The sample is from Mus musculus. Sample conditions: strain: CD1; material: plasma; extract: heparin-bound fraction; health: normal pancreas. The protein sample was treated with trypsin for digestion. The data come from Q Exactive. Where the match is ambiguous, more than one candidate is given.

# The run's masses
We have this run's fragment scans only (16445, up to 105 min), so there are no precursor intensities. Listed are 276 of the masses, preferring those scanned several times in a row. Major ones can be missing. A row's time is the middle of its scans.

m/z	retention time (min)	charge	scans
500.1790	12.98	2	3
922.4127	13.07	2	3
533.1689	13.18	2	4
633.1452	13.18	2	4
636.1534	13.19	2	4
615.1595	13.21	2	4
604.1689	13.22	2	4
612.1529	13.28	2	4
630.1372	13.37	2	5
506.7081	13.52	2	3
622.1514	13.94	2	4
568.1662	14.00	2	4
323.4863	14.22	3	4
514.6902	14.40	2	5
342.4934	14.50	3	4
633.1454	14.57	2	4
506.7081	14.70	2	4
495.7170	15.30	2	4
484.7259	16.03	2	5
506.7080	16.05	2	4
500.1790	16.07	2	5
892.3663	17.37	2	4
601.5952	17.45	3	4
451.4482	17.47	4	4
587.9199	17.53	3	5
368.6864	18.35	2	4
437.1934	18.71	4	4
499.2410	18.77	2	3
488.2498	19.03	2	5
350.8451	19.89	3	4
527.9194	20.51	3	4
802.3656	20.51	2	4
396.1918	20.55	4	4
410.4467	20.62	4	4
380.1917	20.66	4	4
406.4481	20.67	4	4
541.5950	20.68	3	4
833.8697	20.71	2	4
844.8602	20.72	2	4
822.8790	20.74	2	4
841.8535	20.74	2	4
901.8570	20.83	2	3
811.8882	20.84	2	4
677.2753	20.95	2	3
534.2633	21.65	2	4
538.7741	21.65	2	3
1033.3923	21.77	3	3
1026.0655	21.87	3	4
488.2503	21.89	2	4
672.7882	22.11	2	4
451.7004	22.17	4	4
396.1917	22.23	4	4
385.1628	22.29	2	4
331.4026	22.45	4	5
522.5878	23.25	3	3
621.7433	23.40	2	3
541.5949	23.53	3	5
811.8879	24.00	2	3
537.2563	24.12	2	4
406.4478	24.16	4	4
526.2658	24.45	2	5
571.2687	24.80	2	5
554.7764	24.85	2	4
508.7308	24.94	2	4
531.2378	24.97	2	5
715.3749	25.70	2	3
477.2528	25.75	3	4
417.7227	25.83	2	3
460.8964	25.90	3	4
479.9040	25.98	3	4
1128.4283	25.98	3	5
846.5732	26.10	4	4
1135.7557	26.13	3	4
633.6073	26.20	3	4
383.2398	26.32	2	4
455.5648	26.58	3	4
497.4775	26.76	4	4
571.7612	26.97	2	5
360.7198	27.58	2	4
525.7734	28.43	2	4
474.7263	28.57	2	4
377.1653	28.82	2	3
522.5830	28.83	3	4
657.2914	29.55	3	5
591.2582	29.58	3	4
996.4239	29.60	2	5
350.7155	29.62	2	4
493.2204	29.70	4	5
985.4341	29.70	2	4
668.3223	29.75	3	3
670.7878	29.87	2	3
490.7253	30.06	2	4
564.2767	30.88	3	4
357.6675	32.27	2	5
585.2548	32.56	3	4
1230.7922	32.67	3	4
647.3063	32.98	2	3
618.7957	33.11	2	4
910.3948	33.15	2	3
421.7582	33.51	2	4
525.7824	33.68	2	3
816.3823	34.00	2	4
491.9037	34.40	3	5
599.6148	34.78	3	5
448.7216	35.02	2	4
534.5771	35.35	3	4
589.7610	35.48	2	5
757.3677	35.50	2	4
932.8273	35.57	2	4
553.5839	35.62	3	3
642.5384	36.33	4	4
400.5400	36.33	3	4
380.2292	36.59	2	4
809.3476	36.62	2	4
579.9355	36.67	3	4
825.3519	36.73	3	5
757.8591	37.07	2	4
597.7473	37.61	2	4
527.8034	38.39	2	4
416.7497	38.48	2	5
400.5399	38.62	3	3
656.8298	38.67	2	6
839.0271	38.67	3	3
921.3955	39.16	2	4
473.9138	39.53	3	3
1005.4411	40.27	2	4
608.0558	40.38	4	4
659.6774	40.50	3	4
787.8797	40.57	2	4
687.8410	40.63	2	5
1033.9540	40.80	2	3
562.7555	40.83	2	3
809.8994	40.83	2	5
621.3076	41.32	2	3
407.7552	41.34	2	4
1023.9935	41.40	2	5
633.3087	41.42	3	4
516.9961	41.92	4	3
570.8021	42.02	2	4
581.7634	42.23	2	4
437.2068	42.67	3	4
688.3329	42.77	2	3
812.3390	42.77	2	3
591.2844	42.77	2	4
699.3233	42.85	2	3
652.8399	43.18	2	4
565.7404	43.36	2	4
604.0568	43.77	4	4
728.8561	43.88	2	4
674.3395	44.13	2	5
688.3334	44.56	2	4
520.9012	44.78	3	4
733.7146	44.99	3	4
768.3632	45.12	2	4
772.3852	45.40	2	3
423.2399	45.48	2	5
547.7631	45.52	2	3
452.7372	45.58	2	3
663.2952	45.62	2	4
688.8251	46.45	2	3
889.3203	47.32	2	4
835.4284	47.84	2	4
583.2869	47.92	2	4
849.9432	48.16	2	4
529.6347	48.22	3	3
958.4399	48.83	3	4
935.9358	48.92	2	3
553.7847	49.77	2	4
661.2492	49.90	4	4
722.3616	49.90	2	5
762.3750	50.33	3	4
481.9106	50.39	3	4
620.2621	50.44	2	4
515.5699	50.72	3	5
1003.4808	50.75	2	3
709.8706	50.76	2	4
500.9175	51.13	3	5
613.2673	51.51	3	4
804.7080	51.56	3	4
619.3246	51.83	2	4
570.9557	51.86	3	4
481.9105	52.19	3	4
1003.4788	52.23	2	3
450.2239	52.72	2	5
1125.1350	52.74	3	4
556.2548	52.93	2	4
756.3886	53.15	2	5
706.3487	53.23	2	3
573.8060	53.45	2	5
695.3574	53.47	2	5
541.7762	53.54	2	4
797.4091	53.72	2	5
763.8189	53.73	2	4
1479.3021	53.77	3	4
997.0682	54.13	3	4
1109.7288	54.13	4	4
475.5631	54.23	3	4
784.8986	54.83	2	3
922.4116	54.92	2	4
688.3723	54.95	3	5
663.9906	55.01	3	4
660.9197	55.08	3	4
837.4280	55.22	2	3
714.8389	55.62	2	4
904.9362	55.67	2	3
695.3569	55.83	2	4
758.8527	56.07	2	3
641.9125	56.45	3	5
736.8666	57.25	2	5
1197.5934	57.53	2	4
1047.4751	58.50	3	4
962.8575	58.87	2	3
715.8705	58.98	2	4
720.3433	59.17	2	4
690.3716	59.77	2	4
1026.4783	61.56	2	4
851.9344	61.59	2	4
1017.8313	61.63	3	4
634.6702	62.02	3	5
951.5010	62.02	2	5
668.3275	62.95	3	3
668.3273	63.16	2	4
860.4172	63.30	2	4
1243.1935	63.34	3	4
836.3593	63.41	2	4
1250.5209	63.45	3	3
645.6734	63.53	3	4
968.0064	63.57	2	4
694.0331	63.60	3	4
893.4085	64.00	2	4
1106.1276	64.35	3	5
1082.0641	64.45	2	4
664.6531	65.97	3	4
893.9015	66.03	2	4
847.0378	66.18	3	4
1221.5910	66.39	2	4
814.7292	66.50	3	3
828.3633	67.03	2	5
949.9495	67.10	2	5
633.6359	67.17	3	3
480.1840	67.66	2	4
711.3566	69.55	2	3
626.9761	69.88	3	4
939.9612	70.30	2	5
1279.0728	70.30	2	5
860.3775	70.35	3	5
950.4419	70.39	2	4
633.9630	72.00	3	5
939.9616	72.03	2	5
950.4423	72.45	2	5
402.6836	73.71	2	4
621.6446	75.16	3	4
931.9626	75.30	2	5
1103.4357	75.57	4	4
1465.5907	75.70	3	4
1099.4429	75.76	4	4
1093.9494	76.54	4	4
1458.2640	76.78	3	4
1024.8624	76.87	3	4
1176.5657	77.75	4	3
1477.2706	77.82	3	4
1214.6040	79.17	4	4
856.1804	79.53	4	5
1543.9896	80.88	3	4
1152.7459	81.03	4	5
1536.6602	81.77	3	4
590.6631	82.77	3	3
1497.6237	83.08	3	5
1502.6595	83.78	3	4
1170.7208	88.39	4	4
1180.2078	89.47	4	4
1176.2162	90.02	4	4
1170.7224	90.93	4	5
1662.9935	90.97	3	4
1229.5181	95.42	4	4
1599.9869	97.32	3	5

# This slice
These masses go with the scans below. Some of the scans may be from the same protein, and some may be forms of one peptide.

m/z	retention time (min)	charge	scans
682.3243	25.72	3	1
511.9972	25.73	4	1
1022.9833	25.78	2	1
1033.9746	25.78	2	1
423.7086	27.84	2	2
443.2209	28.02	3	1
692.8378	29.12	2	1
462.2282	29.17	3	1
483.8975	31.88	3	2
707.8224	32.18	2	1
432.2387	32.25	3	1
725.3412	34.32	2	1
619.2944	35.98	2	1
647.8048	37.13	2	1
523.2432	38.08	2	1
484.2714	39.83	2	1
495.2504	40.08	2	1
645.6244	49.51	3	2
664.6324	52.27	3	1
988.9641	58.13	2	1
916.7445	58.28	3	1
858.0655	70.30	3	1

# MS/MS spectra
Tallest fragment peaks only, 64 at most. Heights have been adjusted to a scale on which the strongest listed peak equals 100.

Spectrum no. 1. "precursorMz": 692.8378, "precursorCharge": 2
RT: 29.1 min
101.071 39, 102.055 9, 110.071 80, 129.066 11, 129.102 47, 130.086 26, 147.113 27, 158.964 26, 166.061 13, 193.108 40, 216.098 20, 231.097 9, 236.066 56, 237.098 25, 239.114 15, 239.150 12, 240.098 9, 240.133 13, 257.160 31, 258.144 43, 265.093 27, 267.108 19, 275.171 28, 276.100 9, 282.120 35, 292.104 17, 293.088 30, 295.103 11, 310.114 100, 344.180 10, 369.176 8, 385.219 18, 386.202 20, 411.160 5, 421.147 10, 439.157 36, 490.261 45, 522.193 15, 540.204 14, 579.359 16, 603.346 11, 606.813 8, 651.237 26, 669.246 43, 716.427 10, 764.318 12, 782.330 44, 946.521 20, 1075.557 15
Assigned peaks: 101.071 is imm Q, 102.055 is imm E, 110.071 is imm H, 129.102 is y1-H2O, 130.086 is y1-NH3, 147.113 is y1, 216.098 is int SQ, 231.097 is int ET, 239.114 is int HE-CO, 257.160 is y2-H2O, 258.144 is y2-NH3, 267.108 is int HE, 275.171 is y2, 282.120 is a2, 292.104 is b2-H2O, 310.114 is b2, 344.180 is int TEL, 385.219 is y3-H2O, 386.202 is y3-NH3, 411.160 is a3, 421.147 is b3-H2O, 439.157 is b3, 490.261 is y4, 522.193 is b4-H2O, 540.204 is b4, 603.346 is y5, 606.813 is y10++, 651.237 is b5-H2O, 669.246 is b5, 716.427 is y6, 764.318 is b6-H2O, 782.330 is b6, 946.521 is y8, 1075.557 is y9
Rank 1: [Carbamidomethyl]-DHETELLSQQK (fairly confident, 90%)
Protein: Complement C2 (Gm20547, B8JJN0)

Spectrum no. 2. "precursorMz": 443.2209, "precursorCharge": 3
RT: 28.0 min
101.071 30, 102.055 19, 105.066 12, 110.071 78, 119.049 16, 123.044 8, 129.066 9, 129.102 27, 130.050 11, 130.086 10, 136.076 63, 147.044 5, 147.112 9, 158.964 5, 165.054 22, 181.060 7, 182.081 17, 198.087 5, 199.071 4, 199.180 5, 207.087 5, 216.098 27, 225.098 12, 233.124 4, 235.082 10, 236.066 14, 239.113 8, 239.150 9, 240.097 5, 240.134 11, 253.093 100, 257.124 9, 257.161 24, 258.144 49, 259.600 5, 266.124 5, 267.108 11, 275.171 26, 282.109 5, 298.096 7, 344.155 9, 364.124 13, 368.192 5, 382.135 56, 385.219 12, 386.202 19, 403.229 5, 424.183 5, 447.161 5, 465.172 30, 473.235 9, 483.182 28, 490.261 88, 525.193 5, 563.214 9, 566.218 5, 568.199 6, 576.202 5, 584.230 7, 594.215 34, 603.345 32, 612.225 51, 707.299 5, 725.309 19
Relative to scan 1, the neutral mass is about 57.02 Da lighter. Shared peaks include that scan's y1, y2, y4 and y5. Shifted by that mass: scan 1's b2 to 253.093, b3 to 382.135, b4 to 483.182, b5 to 612.225, b6 to 725.309.
Assigned peaks: 101.071 is imm Q, 102.055 is imm E, 110.071 is imm H, 129.102 is y1-H2O, 130.086 is y1-NH3, 147.112 is y1, 198.087 is int SQ-H2O, 216.098 is int SQ, 225.098 is a2, 235.082 is b2-H2O, 239.113 is int HE-CO, 253.093 is b2, 257.124 is int QQ, 257.161 is y2-H2O, 258.144 is y2-NH3, 267.108 is int HE, 275.171 is y2, 344.155 is int SQQ, 364.124 is b3-H2O, 382.135 is b3, 385.219 is y3-H2O, 386.202 is y3-NH3, 403.229 is y3, 465.172 is b4-H2O, 473.235 is y4-NH3, 483.182 is b4, 490.261 is y4, 584.230 is a5, 594.215 is b5-H2O, 603.345 is y5, 612.225 is b5, 707.299 is b6-H2O, 725.309 is b6
Rank 1: DHETELLSQQK (confident, 99%)
Protein: Complement C2 (Gm20547, B8JJN0)

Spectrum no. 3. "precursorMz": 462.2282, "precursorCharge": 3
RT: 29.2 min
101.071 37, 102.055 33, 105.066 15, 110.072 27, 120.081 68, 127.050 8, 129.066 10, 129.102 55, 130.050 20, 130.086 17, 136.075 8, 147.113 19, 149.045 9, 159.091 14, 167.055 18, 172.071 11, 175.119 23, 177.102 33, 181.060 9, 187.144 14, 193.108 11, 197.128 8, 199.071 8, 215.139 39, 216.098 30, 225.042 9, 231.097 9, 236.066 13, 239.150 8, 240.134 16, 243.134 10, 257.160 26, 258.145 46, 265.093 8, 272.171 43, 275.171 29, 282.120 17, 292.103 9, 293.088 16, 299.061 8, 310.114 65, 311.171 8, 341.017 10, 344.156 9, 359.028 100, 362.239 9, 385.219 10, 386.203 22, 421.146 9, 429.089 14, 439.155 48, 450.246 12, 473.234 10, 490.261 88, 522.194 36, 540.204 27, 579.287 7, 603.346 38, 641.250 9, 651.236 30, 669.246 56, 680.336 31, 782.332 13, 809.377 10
Assigned peaks: 101.071 is imm Q, 102.055 is imm E, 110.072 is imm H, 129.102 is y1-H2O, 130.086 is y1-NH3, 147.113 is y1, 215.139 is int EL-CO, 216.098 is int SQ, 231.097 is int ET, 243.134 is int EL, 257.160 is y2-H2O, 258.145 is y2-NH3, 275.171 is y2, 282.120 is a2, 292.103 is b2-H2O, 310.114 is b2, 344.156 is int SQQ, 385.219 is y3-H2O, 386.203 is y3-NH3, 421.146 is b3-H2O, 439.155 is b3, 473.234 is y4-NH3, 490.261 is y4, 522.194 is b4-H2O, 540.204 is b4, 603.346 is y5, 641.250 is a5, 651.236 is b5-H2O, 669.246 is b5, 782.332 is b6
Rank 1: [Carbamidomethyl]-DHETELLSQQK (tentative, 45%); or DH[Carbamidomethyl]ETELLSQQK (doubtful, 30%)
The fragments leave the site open.
Protein: Complement C2 (Gm20547, B8JJN0), if the peptide is right

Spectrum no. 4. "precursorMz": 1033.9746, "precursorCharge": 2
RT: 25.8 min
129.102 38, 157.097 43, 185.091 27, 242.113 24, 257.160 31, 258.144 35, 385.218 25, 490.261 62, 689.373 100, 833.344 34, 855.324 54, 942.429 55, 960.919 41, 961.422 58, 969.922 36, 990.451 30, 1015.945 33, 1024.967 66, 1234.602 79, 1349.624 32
Assigned peaks: 129.102 is y1-H2O, 157.097 is a2, 185.091 is b2, 242.113 is b3, 257.160 is y2-H2O, 258.144 is y2-NH3, 385.218 is y3-H2O, 490.261 is y4, 833.344 is b8, 960.919 is b17++, 961.422 is b17++ M+1, 990.451 is y17++, 1024.967 is p-H2O++, 1234.602 is y10, 1349.624 is y11
Rank 1: SPGSTC[Carbamidomethyl]KDHETELLSQQK plus a sodium ion in place of a proton (+21.982 Da), site not determined (tentative, 40%)
Protein: Complement C2 (Gm20547, B8JJN0), if the peptide is right

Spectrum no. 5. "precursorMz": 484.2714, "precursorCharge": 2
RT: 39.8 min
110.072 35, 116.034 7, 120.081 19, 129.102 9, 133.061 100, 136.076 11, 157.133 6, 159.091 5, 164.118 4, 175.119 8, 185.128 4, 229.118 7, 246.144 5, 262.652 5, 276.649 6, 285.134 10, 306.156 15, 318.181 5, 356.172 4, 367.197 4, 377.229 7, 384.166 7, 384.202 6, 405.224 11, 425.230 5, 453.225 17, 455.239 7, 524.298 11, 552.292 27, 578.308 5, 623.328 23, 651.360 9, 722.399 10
Assigned peaks: 110.072 is imm H, 116.034 is y1-NH3, 120.081 is imm F, 133.061 is y1, 157.133 is int AL-CO, 185.128 is int AL, 229.118 is y2-NH3, 246.144 is y2, 276.649 is b5++, 285.134 is int HF, 306.156 is int PAH, 318.181 is int FVA, 356.172 is int AHF, 377.229 is a4, 384.202 is int HFV, 405.224 is b4, 453.225 is int PAHF, 455.239 is int AHFV, 524.298 is a5, 552.292 is b5, 623.328 is int PAHFVA, 651.360 is b6, 722.399 is b7
Rank 1: VPAHFVALN (confident, 98%)
Protein: Complement C2 (Gm20547, B8JJN0)

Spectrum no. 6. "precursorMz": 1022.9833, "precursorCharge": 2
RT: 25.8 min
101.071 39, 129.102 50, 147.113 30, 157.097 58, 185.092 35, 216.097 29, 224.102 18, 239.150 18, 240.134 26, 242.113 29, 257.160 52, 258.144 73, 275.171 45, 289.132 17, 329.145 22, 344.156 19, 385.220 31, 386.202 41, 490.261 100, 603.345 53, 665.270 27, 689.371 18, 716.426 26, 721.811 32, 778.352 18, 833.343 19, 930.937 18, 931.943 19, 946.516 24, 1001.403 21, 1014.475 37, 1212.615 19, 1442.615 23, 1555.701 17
Compared with scan 1, the neutral mass is about 660.29 Da heavier. Shared peaks include scan 1's y1, y2, y4, y5, y6 and y8. Moved by the same mass: that scan's b6 to 1442.615 (b13 here).
Assigned peaks: 101.071 is imm Q, 129.102 is y1-H2O, 147.113 is y1, 157.097 is a2, 185.092 is b2, 216.097 is int SQ, 224.102 is b3-H2O, 242.113 is b3, 257.160 is y2-H2O, 258.144 is y2-NH3, 275.171 is y2, 289.132 is int C[Carbamidomethyl]K, 329.145 is b4, 344.156 is int SQQ, 385.220 is y3-H2O, 386.202 is y3-NH3, 490.261 is y4, 603.345 is y5, 665.270 is b12++, 716.426 is y6, 721.811 is b13++, 778.352 is b14++, 833.343 is b8, 930.937 is y16++, 946.516 is y8, 1014.475 is p-NH3++, 1212.615 is y10, 1442.615 is b13, 1555.701 is b14
Rank 1: SPGSTC[Carbamidomethyl]KDHETELLSQQK (confident, 99%)
Protein: Complement C2 (Gm20547, B8JJN0)

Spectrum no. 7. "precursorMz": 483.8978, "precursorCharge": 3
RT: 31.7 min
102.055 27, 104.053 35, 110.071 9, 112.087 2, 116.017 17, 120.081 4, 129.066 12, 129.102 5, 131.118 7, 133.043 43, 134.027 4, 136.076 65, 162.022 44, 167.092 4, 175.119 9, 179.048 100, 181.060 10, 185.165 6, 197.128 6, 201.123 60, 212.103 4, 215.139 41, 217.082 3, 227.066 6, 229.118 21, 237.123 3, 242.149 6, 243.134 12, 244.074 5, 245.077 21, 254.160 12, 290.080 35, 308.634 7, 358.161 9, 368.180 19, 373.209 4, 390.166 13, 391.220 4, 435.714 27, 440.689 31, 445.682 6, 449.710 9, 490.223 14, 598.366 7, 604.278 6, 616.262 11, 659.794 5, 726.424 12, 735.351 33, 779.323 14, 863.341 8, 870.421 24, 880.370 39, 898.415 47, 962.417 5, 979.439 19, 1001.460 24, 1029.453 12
Assigned peaks: 102.055 is imm E, 110.071 is imm H, 112.087 is imm R-NH3, 133.043 is imm C(cam), 136.076 is imm Y, 175.119 is y1, 215.139 is a2, 243.134 is b2, 308.634 is y4++, 358.161 is b3, 390.166 is y5++, 440.689 is y6++, 490.223 is y7++, 604.278 is y9++, 616.262 is y4, 659.794 is y10-H2O++, 779.323 is y5, 863.341 is y6-NH3, 880.370 is y6, 962.417 is y7-NH3, 979.439 is y7
Rank 1: LEDIVTYH[Carbamidomethyl]C[Carbamidomethyl]SR (leaning, 75%)
Protein: Complement C2 (Gm20547, B8JJN0), if the peptide is right

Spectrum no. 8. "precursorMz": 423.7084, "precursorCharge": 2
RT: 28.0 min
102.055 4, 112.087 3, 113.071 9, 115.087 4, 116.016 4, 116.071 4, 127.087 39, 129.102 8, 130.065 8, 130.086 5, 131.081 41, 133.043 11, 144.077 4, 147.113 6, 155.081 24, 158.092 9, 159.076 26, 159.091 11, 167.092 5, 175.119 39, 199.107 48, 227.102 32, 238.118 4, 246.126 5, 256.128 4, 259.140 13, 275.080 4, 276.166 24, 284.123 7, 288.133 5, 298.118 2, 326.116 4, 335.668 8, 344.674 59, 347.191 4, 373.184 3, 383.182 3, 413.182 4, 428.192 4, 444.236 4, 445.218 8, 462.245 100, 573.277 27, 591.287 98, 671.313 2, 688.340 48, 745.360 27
Assigned peaks: 102.055 is imm E, 112.087 is imm R-NH3, 127.087 is int GP-CO, 131.081 is a2, 155.081 is int GP, 158.092 is y1-NH3, 159.076 is b2, 159.091 is imm W, 175.119 is y1, 199.107 is int PE-CO, 227.102 is int PE, 238.118 is b3-H2O, 256.128 is b3, 259.140 is y2-NH3, 276.166 is y2, 284.123 is int GPE, 288.133 is int WT, 335.668 is y5-H2O++, 344.674 is y5++, 373.184 is y6++, 413.182 is int PEW, 444.236 is y3-H2O, 445.218 is y3-NH3, 462.245 is y3, 573.277 is y4-H2O, 591.287 is y4, 671.313 is y5-NH3, 688.340 is y5, 745.360 is y6
Rank 1: TGPEWTR (confident, 99%)
Protein: Complement C2 (Gm20547, B8JJN0)

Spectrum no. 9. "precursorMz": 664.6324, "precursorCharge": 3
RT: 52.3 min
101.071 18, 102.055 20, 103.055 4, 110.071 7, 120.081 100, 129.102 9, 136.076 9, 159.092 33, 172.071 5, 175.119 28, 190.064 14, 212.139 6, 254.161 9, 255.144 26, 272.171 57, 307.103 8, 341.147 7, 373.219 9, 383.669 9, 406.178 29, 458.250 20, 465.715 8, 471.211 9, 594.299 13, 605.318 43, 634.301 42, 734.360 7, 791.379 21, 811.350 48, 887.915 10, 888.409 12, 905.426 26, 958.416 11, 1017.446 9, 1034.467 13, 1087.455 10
Assigned peaks: 101.071 is imm Q, 102.055 is imm E, 120.081 is imm F, 159.092 is imm W, 172.071 is int NG, 175.119 is y1, 190.064 is a1, 254.161 is y2-H2O, 255.144 is y2-NH3, 272.171 is y2, 341.147 is int PQD, 406.178 is b6++, 458.250 is y3, 471.211 is b3, 594.299 is int PRPQD, 605.318 is y4, 734.360 is y5, 791.379 is y6, 811.350 is b6, 887.915 is y14++, 888.409 is y14++ M+1, 905.426 is y7, 958.416 is b7, 1017.446 is y8-NH3, 1034.467 is y8, 1087.455 is b8
Rank 1: [Carbamidomethyl]-C[Carbamidomethyl]PRPQDFENGEFWPR (fairly confident, 90%)
Protein: Complement C2 (Gm20547, B8JJN0)

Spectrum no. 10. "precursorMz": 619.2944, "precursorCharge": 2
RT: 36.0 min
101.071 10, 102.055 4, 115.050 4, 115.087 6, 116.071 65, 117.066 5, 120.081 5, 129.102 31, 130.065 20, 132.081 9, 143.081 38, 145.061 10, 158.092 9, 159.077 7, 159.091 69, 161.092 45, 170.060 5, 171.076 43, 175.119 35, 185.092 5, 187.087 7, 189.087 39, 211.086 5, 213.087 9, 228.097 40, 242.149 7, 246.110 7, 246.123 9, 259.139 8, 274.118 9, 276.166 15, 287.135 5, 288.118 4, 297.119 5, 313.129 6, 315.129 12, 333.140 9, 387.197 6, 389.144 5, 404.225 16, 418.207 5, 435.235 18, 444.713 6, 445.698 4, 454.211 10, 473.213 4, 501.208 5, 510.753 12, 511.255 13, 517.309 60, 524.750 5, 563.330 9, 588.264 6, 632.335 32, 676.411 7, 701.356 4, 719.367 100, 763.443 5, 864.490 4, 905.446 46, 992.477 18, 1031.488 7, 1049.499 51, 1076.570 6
Assigned peaks: 101.071 is imm Q, 117.066 is int GS-CO, 145.061 is int GS, 158.092 is y1-NH3, 159.077 is int TG, 159.091 is imm W, 161.092 is a2, 171.076 is b2-H2O, 175.119 is y1, 189.087 is b2, 228.097 is b3-H2O, 242.149 is int LQ, 246.110 is b3, 246.123 is int SW-CO, 259.139 is y2-NH3, 274.118 is int SW, 276.166 is y2, 315.129 is b4-H2O, 333.140 is b4, 387.197 is y3-NH3, 389.144 is int WSD, 404.225 is y3, 444.713 is y7-NH3++, 501.208 is b5-H2O, 517.309 is y4, 632.335 is y5, 701.356 is y6-H2O, 719.367 is y6, 905.446 is y7, 992.477 is y8, 1031.488 is y9-H2O, 1049.499 is y9
Rank 1: STGSWSDLQTR (confident, 99%)
Protein: Complement C2 (Gm20547, B8JJN0)

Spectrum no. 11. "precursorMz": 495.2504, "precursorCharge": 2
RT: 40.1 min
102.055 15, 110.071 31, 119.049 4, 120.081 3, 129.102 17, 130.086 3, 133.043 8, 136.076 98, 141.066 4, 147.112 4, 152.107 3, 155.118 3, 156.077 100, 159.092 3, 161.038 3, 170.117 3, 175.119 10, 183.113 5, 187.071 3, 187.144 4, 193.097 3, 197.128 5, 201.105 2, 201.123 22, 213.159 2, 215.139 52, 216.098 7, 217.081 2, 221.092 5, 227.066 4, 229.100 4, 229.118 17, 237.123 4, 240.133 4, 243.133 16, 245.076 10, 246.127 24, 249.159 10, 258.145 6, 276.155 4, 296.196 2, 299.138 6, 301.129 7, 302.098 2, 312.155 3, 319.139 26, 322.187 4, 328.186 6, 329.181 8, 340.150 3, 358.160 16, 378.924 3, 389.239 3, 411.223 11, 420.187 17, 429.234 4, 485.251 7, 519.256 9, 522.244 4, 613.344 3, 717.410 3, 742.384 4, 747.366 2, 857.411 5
Assigned peaks: 102.055 is imm E, 110.071 is imm H, 136.076 is imm Y, 156.077 is y1, 183.113 is int VT-H2O, 201.123 is int VT, 213.159 is int IV, 215.139 is a2, 217.081 is int ED-CO, 227.066 is int ED-H2O, 229.118 is int DI, 243.133 is b2, 245.076 is int ED, 301.129 is y2-H2O, 319.139 is y2, 328.186 is int DIV, 340.150 is b3-H2O, 358.160 is b3, 420.187 is y3, 429.234 is int DIVT, 519.256 is y4, 747.366 is y6
Rank 1: LEDIVTYH (confident, 99%)
Protein: Complement C2 (Gm20547, B8JJN0)

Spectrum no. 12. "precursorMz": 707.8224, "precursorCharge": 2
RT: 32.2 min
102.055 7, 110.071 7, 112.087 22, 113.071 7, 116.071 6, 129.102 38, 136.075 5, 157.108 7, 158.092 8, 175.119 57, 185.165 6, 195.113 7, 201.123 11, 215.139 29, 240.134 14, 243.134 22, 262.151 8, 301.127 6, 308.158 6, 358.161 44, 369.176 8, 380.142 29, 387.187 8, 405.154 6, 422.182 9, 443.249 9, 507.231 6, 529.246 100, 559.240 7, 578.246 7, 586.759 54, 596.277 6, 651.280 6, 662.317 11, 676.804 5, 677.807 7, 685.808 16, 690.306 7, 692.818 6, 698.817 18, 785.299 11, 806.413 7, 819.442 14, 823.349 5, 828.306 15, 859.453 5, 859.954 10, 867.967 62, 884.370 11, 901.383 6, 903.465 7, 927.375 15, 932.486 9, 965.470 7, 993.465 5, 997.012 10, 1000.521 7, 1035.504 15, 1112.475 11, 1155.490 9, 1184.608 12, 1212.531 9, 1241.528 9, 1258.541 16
Assigned peaks: 102.055 is imm E, 110.071 is imm H, 112.087 is imm R-NH3, 136.075 is imm Y, 157.108 is y1-H2O, 158.092 is y1-NH3, 175.119 is y1, 215.139 is a2, 243.134 is b2, 262.151 is y2, 380.142 is b3, 405.154 is y3-NH3, 422.182 is y3, 559.240 is y4, 578.246 is y9-NH3++, 586.759 is y9++, 651.280 is y10++, 698.817 is p-H2O++, 823.349 is y6, 965.470 is a8, 993.465 is b8, 1035.504 is y8, 1155.490 is y9-NH3
Rank 1: LEDIVTYHC[Carbamidomethyl]SR plus a sodium ion in place of a proton (+21.982 Da), site not determined (fairly confident, 90%)
Protein: Complement C2 (Gm20547, B8JJN0)

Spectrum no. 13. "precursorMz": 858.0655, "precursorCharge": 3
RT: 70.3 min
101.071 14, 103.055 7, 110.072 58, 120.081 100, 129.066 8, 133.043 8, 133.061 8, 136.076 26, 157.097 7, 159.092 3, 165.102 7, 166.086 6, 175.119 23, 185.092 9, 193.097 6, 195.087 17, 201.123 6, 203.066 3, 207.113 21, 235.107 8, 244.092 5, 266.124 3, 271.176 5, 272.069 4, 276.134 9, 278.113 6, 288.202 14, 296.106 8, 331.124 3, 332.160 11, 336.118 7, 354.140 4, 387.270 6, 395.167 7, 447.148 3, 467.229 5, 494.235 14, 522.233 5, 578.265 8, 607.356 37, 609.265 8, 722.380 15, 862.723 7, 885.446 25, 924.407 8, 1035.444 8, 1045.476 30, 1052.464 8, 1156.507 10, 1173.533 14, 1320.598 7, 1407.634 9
Assigned peaks: 101.071 is imm Q, 120.081 is imm F, 133.043 is imm C(cam), 136.076 is imm Y, 157.097 is a2, 175.119 is y1, 185.092 is b2, 201.123 is int LS, 203.066 is int SD, 207.113 is int SF-CO, 235.107 is int SF, 244.092 is int DQ, 271.176 is y2-NH3, 276.134 is int FQ, 278.113 is int YN, 288.202 is y2, 331.124 is int SDQ, 332.160 is b3, 336.118 is int YDG, 387.270 is y3, 522.233 is int PFYN, 578.265 is y9-H2O++, 607.356 is y5, 609.265 is b5, 722.380 is y6, 885.446 is y7, 924.407 is b8, 1035.444 is b9-NH3, 1045.476 is y8, 1052.464 is b9, 1156.507 is y9-NH3, 1173.533 is y9, 1320.598 is y10, 1407.634 is y11
Rank 1: SPFYNLSDQISFQC[Carbamidomethyl]YDGYVLR (confident, 99%)
Protein: Complement C2 (Gm20547, B8JJN0)

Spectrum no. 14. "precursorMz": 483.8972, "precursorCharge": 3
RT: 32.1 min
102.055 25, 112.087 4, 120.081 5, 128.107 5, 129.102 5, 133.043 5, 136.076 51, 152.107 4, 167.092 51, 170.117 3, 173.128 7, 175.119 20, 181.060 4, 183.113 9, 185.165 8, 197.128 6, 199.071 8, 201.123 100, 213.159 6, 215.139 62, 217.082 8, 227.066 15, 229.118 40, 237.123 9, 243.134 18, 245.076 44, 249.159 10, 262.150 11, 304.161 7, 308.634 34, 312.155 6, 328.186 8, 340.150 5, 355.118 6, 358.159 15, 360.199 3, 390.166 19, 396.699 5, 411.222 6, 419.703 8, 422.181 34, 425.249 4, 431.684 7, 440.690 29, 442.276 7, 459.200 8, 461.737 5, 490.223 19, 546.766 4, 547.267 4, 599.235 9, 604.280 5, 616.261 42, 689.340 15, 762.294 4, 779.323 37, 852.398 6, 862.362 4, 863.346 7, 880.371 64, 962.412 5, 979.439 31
Compared with scan 12, this peptide measures about 35.04 Da heavier. Recurring here: scan 12's b2, y1, y2 and y3. Shifted by that mass, divided by the ion's charge: scan 12's y9++ to 604.280.
Assigned peaks: 102.055 is imm E, 112.087 is imm R-NH3, 133.043 is imm C(cam), 136.076 is imm Y, 173.128 is int VT-CO, 175.119 is y1, 183.113 is int VT-H2O, 185.165 is int IV-CO, 201.123 is int VT, 213.159 is int IV, 215.139 is a2, 217.082 is int ED-CO, 227.066 is int ED-H2O, 229.118 is int DI, 243.134 is b2, 245.076 is int ED, 262.150 is y2, 308.634 is y4++, 328.186 is int DIV, 340.150 is b3-H2O, 355.118 is int H[Carbamidomethyl]C[Carbamidomethyl], 358.159 is b3, 390.166 is y5++, 422.181 is y3, 431.684 is y6-H2O++, 440.690 is y6++, 459.200 is int TYH[Carbamidomethyl], 490.223 is y7++, 546.766 is y8++, 547.267 is y8++ M+1, 599.235 is y4-NH3, 604.280 is y9++, 616.261 is y4, 762.294 is y5-NH3, 779.323 is y5, 862.362 is y6-H2O, 863.346 is y6-NH3, 880.371 is y6, 962.412 is y7-NH3, 979.439 is y7
Rank 1: LEDIVTYH[Carbamidomethyl]C[Carbamidomethyl]SR (fairly confident, 90%)
Protein: Complement C2 (Gm20547, B8JJN0)

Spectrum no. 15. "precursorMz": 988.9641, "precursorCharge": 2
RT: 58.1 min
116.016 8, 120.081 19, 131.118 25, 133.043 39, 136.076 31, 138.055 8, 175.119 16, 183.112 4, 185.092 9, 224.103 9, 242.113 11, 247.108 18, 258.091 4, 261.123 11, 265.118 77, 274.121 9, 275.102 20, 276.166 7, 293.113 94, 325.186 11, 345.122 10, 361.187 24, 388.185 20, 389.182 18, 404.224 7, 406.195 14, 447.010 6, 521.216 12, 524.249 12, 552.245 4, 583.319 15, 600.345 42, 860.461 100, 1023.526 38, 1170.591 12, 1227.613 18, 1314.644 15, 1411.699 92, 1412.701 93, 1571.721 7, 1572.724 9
Assigned peaks: 120.081 is imm F, 133.043 is imm C(cam), 136.076 is imm Y, 175.119 is y1, 185.092 is int PS, 224.103 is int PSG-H2O, 242.113 is int PSG, 258.091 is int C[Carbamidomethyl]P, 261.123 is int YP, 265.118 is a2, 274.121 is int LC[Carbamidomethyl], 275.102 is b2-H2O, 276.166 is y2, 293.113 is b2, 325.186 is int PVQ, 345.122 is int C[Carbamidomethyl]PS, 388.185 is b3-H2O, 389.182 is int PSGF, 404.224 is y3, 406.195 is b3, 552.245 is int PSGFY, 583.319 is y5-NH3, 600.345 is y5, 860.461 is y7, 1023.526 is y8, 1170.591 is y9, 1227.613 is y10, 1314.644 is y11, 1411.699 is y12, 1412.701 is y12 M+1, 1571.721 is y13, 1572.724 is y13 M+1
Rank 1: EYLC[Carbamidomethyl]PSGFYPYPVQTR (confident, 99%)
Protein: Complement C2 (Gm20547, B8JJN0)

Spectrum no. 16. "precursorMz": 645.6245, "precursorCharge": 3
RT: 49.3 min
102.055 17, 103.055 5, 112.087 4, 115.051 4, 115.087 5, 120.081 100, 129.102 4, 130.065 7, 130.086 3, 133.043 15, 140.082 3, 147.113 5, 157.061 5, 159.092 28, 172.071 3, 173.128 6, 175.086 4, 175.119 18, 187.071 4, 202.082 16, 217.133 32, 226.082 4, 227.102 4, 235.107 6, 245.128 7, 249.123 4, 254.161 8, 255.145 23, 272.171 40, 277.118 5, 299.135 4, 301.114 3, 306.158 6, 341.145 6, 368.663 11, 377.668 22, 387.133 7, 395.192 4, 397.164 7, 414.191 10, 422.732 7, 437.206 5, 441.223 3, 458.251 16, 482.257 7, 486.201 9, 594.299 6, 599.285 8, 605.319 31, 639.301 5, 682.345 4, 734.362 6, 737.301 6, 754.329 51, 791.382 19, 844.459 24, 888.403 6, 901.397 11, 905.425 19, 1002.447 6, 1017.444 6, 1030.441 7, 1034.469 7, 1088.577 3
Against scan 9, this peptide measures about 57.02 Da lighter. Shared peaks include that scan's y1, y2, y3, y4, y5, y6, y7 and y8. Shifted by that mass, divided by the ion's charge: scan 9's b3 to 414.191, b6 to 754.329, b6++ to 377.668, b7 to 901.397, b8 to 1030.441.
Assigned peaks: 102.055 is imm E, 112.087 is imm R-NH3, 120.081 is imm F, 133.043 is a1, 159.092 is imm W, 172.071 is int NG, 175.119 is y1, 187.071 is int GE, 249.123 is int FE-CO, 254.161 is y2-H2O, 255.145 is y2-NH3, 272.171 is y2, 277.118 is int FE, 301.114 is int ENG, 341.145 is int PQD, 368.663 is b6-H2O++, 377.668 is b6++, 397.164 is b3-NH3, 414.191 is b3, 441.223 is y3-NH3, 458.251 is y3, 594.299 is int PRPQD, 605.319 is y4, 639.301 is b5, 734.362 is y5, 737.301 is b6-NH3, 754.329 is b6, 791.382 is y6, 888.403 is y7-NH3, 901.397 is b7, 905.425 is y7, 1002.447 is a8, 1017.444 is y8-NH3, 1030.441 is b8, 1034.469 is y8
Rank 1: C[Carbamidomethyl]PRPQDFENGEFWPR (confident, 99%)
Protein: Complement C2 (Gm20547, B8JJN0)

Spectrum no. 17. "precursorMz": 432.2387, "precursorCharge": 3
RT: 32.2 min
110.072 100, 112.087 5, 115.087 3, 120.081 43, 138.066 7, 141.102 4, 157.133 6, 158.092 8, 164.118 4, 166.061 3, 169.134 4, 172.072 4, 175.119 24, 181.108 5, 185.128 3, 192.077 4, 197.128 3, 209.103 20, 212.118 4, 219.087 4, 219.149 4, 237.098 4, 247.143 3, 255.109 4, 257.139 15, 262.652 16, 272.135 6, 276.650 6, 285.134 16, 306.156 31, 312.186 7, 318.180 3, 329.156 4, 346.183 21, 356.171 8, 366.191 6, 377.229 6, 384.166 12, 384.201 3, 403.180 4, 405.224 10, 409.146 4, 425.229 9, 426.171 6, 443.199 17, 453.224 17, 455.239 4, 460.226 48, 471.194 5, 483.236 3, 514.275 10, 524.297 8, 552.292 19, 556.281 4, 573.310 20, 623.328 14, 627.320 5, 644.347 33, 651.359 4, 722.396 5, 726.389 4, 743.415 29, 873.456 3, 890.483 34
Compared with scan 5, this peptide measures about 327.17 Da heavier. The peaks in common include that scan's b4, b5, b5++, b6 and b7. Shifted by that mass: that scan's y1 to 460.226 (y4 here), y2 to 573.310 (y5 here).
Assigned peaks: 110.072 is imm H, 112.087 is imm R-NH3, 120.081 is imm F, 157.133 is int AL-CO, 158.092 is y1-NH3, 169.134 is a2, 172.072 is int NG, 175.119 is y1, 181.108 is int AH-CO, 185.128 is int AL, 197.128 is b2, 209.103 is int AH, 219.149 is int FV-CO, 247.143 is int FV, 257.139 is int HF-CO, 272.135 is y2-NH3, 276.650 is b5++, 285.134 is int HF, 306.156 is int PAH, 318.180 is int FVA, 329.156 is y3-NH3, 346.183 is y3, 356.171 is int AHF, 377.229 is a4, 384.201 is int HFV, 405.224 is b4, 443.199 is y4-NH3, 453.224 is int PAHF, 455.239 is int AHFV, 460.226 is y4, 514.275 is y9++, 524.297 is a5, 552.292 is b5, 556.281 is y5-NH3, 573.310 is y5, 623.328 is int PAHFVA, 627.320 is y6-NH3, 644.347 is y6, 651.359 is b6, 722.396 is b7, 726.389 is y7-NH3, 743.415 is y7, 873.456 is y8-NH3, 890.483 is y8
Rank 1: VPAHFVALNGNR (confident, 99%)
Protein: Complement C2 (Gm20547, B8JJN0)

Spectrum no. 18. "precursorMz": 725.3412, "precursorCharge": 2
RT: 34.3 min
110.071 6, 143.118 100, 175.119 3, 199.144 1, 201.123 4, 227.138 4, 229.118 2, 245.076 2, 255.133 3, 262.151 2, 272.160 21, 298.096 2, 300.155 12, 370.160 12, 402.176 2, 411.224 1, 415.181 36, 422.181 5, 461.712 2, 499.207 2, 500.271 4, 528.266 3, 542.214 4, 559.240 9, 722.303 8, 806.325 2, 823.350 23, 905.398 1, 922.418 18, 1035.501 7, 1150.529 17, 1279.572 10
The same neutral mass as scan 14, at another charge, but 2 min later. A modification may sit on another residue here, which would move the fragments between the two sites. The peaks in common include scan 14's y1, y2 and y3.
Assigned peaks: 110.071 is imm H, 143.118 is a1, 175.119 is y1, 201.123 is int VT, 229.118 is int DI, 245.076 is int ED, 262.151 is y2, 272.160 is a2, 298.096 is int HC[Carbamidomethyl], 300.155 is b2, 402.176 is int TYH, 415.181 is b3, 422.181 is y3, 461.712 is y7++, 500.271 is a4, 528.266 is b4, 542.214 is y4-NH3, 559.240 is y4, 722.303 is y5, 806.325 is y6-NH3, 823.350 is y6, 905.398 is y7-NH3, 922.418 is y7, 1035.501 is y8, 1150.529 is y9, 1279.572 is y10
Rank 1: [Carbamidomethyl]-LEDIVTYHC[Carbamidomethyl]SR (fairly confident, 90%)
Protein: Complement C2 (Gm20547, B8JJN0)

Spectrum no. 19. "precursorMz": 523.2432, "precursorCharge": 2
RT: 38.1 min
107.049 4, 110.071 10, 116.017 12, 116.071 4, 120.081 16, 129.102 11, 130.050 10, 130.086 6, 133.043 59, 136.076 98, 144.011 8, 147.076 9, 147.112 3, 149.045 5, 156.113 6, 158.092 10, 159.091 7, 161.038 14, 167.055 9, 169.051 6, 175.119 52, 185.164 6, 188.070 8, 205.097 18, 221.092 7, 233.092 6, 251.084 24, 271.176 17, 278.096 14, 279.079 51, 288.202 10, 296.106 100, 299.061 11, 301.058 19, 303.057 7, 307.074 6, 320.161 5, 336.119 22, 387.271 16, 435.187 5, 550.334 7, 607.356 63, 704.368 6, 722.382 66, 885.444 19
Relative to scan 13, the neutral mass is about 1526.70 Da lighter. Shared peaks include that scan's y1, y2, y3, y5, y6 and y7.
Assigned peaks: 133.043 is a1, 136.076 is imm Y, 158.092 is y1-NH3, 175.119 is y1, 221.092 is int GY, 271.176 is y2-NH3, 288.202 is y2, 296.106 is a2, 320.161 is int GYV, 336.119 is int YDG, 387.271 is y3, 435.187 is int DGYV, 550.334 is y4, 607.356 is y5, 704.368 is y6-H2O, 722.382 is y6, 885.444 is y7
Rank 1: C[Carbamidomethyl]YDGYVLR (confident, 99%)
Protein: Complement C2 (Gm20547, B8JJN0)

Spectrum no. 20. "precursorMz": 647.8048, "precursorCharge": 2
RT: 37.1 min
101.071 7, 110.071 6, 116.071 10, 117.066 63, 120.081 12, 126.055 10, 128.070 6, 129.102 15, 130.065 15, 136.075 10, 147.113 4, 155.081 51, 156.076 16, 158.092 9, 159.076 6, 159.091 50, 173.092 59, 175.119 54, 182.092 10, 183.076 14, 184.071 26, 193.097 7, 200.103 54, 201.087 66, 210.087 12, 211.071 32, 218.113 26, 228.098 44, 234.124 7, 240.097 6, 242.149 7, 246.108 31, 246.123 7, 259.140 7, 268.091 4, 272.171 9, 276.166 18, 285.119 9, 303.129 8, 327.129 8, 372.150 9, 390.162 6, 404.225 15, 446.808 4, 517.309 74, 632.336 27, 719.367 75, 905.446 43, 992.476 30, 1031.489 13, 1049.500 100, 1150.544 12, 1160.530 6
Against scan 10, the neutral mass is about 57.02 Da heavier. Recurring here: that scan's y2, y3, y4, y5, y6, y7, y8 and y9. Shifted by that mass: scan 10's b2 to 246.108, b3 to 303.129, b4 to 390.162.
Assigned peaks: 101.071 is imm Q, 117.066 is a1, 158.092 is y1-NH3, 159.076 is int TG, 159.091 is imm W, 175.119 is y1, 218.113 is a2, 228.098 is b2-H2O, 242.149 is int LQ, 246.108 is b2, 259.140 is y2-NH3, 276.166 is y2, 285.119 is b3-H2O, 303.129 is b3, 372.150 is b4-H2O, 390.162 is b4, 404.225 is y3, 517.309 is y4, 632.336 is y5, 719.367 is y6, 905.446 is y7, 992.476 is y8, 1031.489 is y9-H2O, 1049.500 is y9, 1150.544 is y10
Rank 1: [Carbamidomethyl]-STGSWSDLQTR (fairly confident, 85%)
Protein: Complement C2 (Gm20547, B8JJN0)

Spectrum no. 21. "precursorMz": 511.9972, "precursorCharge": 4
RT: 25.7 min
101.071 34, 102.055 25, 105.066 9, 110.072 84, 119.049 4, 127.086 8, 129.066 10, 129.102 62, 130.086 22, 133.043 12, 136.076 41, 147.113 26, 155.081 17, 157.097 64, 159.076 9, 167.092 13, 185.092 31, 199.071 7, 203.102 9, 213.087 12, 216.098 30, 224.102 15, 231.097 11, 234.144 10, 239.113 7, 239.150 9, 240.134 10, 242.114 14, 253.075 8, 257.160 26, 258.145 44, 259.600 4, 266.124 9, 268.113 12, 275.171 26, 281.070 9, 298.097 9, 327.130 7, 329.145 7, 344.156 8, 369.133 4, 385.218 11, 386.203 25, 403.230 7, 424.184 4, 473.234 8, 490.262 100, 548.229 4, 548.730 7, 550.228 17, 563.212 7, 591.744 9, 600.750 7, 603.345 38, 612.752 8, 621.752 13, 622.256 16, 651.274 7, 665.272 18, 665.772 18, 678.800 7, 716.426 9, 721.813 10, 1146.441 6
The same neutral mass as scan 6, at another charge and at about the same time. The peaks in common include that scan's b4, b12++, b13++, y1, y2, y4, y5 and y6.
Assigned peaks: 101.071 is imm Q, 102.055 is imm E, 110.072 is imm H, 127.086 is int PG-CO, 129.102 is y1-H2O, 130.086 is y1-NH3, 133.043 is imm C(cam), 147.113 is y1, 155.081 is int PG, 157.097 is a2, 185.092 is b2, 203.102 is int ET-CO, 213.087 is int ET-H2O, 216.098 is int SQ, 224.102 is b3-H2O, 231.097 is int ET, 242.114 is b3, 257.160 is y2-H2O, 258.145 is y2-NH3, 275.171 is y2, 329.145 is b4, 344.156 is int SQQ, 385.218 is y3-H2O, 386.203 is y3-NH3, 403.230 is y3, 473.234 is y4-NH3, 490.262 is y4, 550.228 is b10++, 591.744 is b11-H2O++, 600.750 is b11++, 603.345 is y5, 665.272 is b12++, 665.772 is b12++ M+1, 716.426 is y6, 721.813 is b13++
Rank 1: SPGSTC[Carbamidomethyl]KDHETELLSQQK (confident, 99%)
Protein: Complement C2 (Gm20547, B8JJN0)

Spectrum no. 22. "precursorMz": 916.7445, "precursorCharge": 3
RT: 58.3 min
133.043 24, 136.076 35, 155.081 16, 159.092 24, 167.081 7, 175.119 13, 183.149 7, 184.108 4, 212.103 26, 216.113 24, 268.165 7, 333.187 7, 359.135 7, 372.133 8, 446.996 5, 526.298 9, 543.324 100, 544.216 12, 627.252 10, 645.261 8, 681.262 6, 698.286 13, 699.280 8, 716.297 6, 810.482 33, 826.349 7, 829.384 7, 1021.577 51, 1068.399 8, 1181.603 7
Assigned peaks: 133.043 is imm C(cam), 136.076 is imm Y, 155.081 is int PG, 159.092 is imm W, 175.119 is y1, 184.108 is int PN-CO, 212.103 is int PN, 216.113 is a1, 268.165 is int PGI, 333.187 is y3, 359.135 is b2, 372.133 is int C[Carbamidomethyl]PN, 526.298 is y5-NH3, 543.324 is y5, 544.216 is b4, 627.252 is b5-H2O, 645.261 is b5, 698.286 is b6-H2O, 716.297 is b6, 810.482 is y8, 829.384 is b7, 1021.577 is y10, 1181.603 is y11
Rank 1: [Carbamidomethyl]-WDGQTAIC[Carbamidomethyl]DDGAGYC[Carbamidomethyl]PNPGIPIGTR (tentative, 40%)
Protein: Complement C2 (Gm20547, B8JJN0), if the peptide is right

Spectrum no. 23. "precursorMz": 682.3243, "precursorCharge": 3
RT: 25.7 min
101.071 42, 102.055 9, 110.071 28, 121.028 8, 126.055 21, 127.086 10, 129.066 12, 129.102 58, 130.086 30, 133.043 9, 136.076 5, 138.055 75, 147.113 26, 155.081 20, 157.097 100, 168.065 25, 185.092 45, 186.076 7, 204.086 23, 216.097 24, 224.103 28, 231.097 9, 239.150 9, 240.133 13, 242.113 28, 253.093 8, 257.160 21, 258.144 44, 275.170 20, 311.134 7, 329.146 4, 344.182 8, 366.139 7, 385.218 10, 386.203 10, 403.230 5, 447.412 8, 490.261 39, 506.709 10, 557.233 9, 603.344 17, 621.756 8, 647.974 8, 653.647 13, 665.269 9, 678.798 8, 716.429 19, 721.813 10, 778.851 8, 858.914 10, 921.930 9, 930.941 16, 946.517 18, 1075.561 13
Same neutral mass as scan 6, in a different charge state and at about the same time. The peaks in common include that scan's b13++, y1, y2, y4, y5, y6, y8 and y16++.
Assigned peaks: 101.071 is imm Q, 102.055 is imm E, 110.071 is imm H, 127.086 is int PG-CO, 129.102 is y1-H2O, 130.086 is y1-NH3, 133.043 is imm C(cam), 147.113 is y1, 155.081 is int PG, 157.097 is a2, 185.092 is b2, 216.097 is int SQ, 224.103 is b3-H2O, 231.097 is int ET, 242.113 is b3, 253.093 is int DH, 257.160 is y2-H2O, 258.144 is y2-NH3, 275.170 is y2, 311.134 is b4-H2O, 329.146 is b4, 344.182 is int TEL, 385.218 is y3-H2O, 386.203 is y3-NH3, 403.230 is y3, 490.261 is y4, 603.344 is y5, 665.269 is b12++, 716.429 is y6, 721.813 is b13++, 858.914 is y14++, 921.930 is y16-H2O++, 930.941 is y16++, 946.517 is y8, 1075.561 is y9
Rank 1: SPGSTC[Carbamidomethyl]KDHETELLSQQK (confident, 99%)
Protein: Complement C2 (Gm20547, B8JJN0)

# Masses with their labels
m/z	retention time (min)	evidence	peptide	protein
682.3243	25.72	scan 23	SPGSTC[Carbamidomethyl]KDHETELLSQQK	Complement C2 (B8JJN0)
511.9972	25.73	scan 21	SPGSTC[Carbamidomethyl]KDHETELLSQQK	Complement C2 (B8JJN0)
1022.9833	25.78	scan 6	SPGSTC[Carbamidomethyl]KDHETELLSQQK	Complement C2 (B8JJN0)
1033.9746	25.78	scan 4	SPGSTC[Carbamidomethyl]KDHETELLSQQK, carrying a sodium ion in place of a proton (+21.982 Da) at an undetermined site (only a guess)	Complement C2 (B8JJN0), if the peptide is right
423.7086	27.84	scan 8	TGPEWTR	Complement C2 (B8JJN0)
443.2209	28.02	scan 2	DHETELLSQQK	Complement C2 (B8JJN0)
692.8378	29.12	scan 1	[Carbamidomethyl]-DHETELLSQQK	Complement C2 (B8JJN0)
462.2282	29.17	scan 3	[Carbamidomethyl]-DHETELLSQQK (only a guess)	Complement C2 (B8JJN0), if the peptide is right
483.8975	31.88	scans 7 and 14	LEDIVTYH[Carbamidomethyl]C[Carbamidomethyl]SR	Complement C2 (B8JJN0)
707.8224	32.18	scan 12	LEDIVTYHC[Carbamidomethyl]SR + a sodium ion in place of a proton (+21.982 Da) (site open)	Complement C2 (B8JJN0)
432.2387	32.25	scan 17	VPAHFVALNGNR	Complement C2 (B8JJN0)
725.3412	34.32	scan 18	[Carbamidomethyl]-LEDIVTYHC[Carbamidomethyl]SR	Complement C2 (B8JJN0)
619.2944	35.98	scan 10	STGSWSDLQTR	Complement C2 (B8JJN0)
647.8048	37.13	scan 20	[Carbamidomethyl]-STGSWSDLQTR	Complement C2 (B8JJN0)
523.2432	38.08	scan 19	C[Carbamidomethyl]YDGYVLR	Complement C2 (B8JJN0)
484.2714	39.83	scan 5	VPAHFVALN	Complement C2 (B8JJN0)
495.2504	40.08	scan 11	LEDIVTYH	Complement C2 (B8JJN0)
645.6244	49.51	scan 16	C[Carbamidomethyl]PRPQDFENGEFWPR	Complement C2 (B8JJN0)
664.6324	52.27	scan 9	[Carbamidomethyl]-C[Carbamidomethyl]PRPQDFENGEFWPR	Complement C2 (B8JJN0)
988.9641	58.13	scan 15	EYLC[Carbamidomethyl]PSGFYPYPVQTR	Complement C2 (B8JJN0)
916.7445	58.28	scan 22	[Carbamidomethyl]-WDGQTAIC[Carbamidomethyl]DDGAGYC[Carbamidomethyl]PNPGIPIGTR (only a guess)	Complement C2 (B8JJN0), if the peptide is right
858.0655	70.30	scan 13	SPFYNLSDQISFQC[Carbamidomethyl]YDGYVLR	Complement C2 (B8JJN0)

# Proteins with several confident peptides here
- Scans 1, 2, 5, 6, 8, 9, 10, 11, 12, 13, 14, 15, 16, 17, 18, 19, 20, 21 and 23: 12 peptides of Complement C2 (Gm20547, B8JJN0). These scans cover residues 451-480, 487-493, 571-586, 590-600, 615-650 and 695-705 of its 1276 residues. Scans 3, 4, 7 and 22 may belong here too.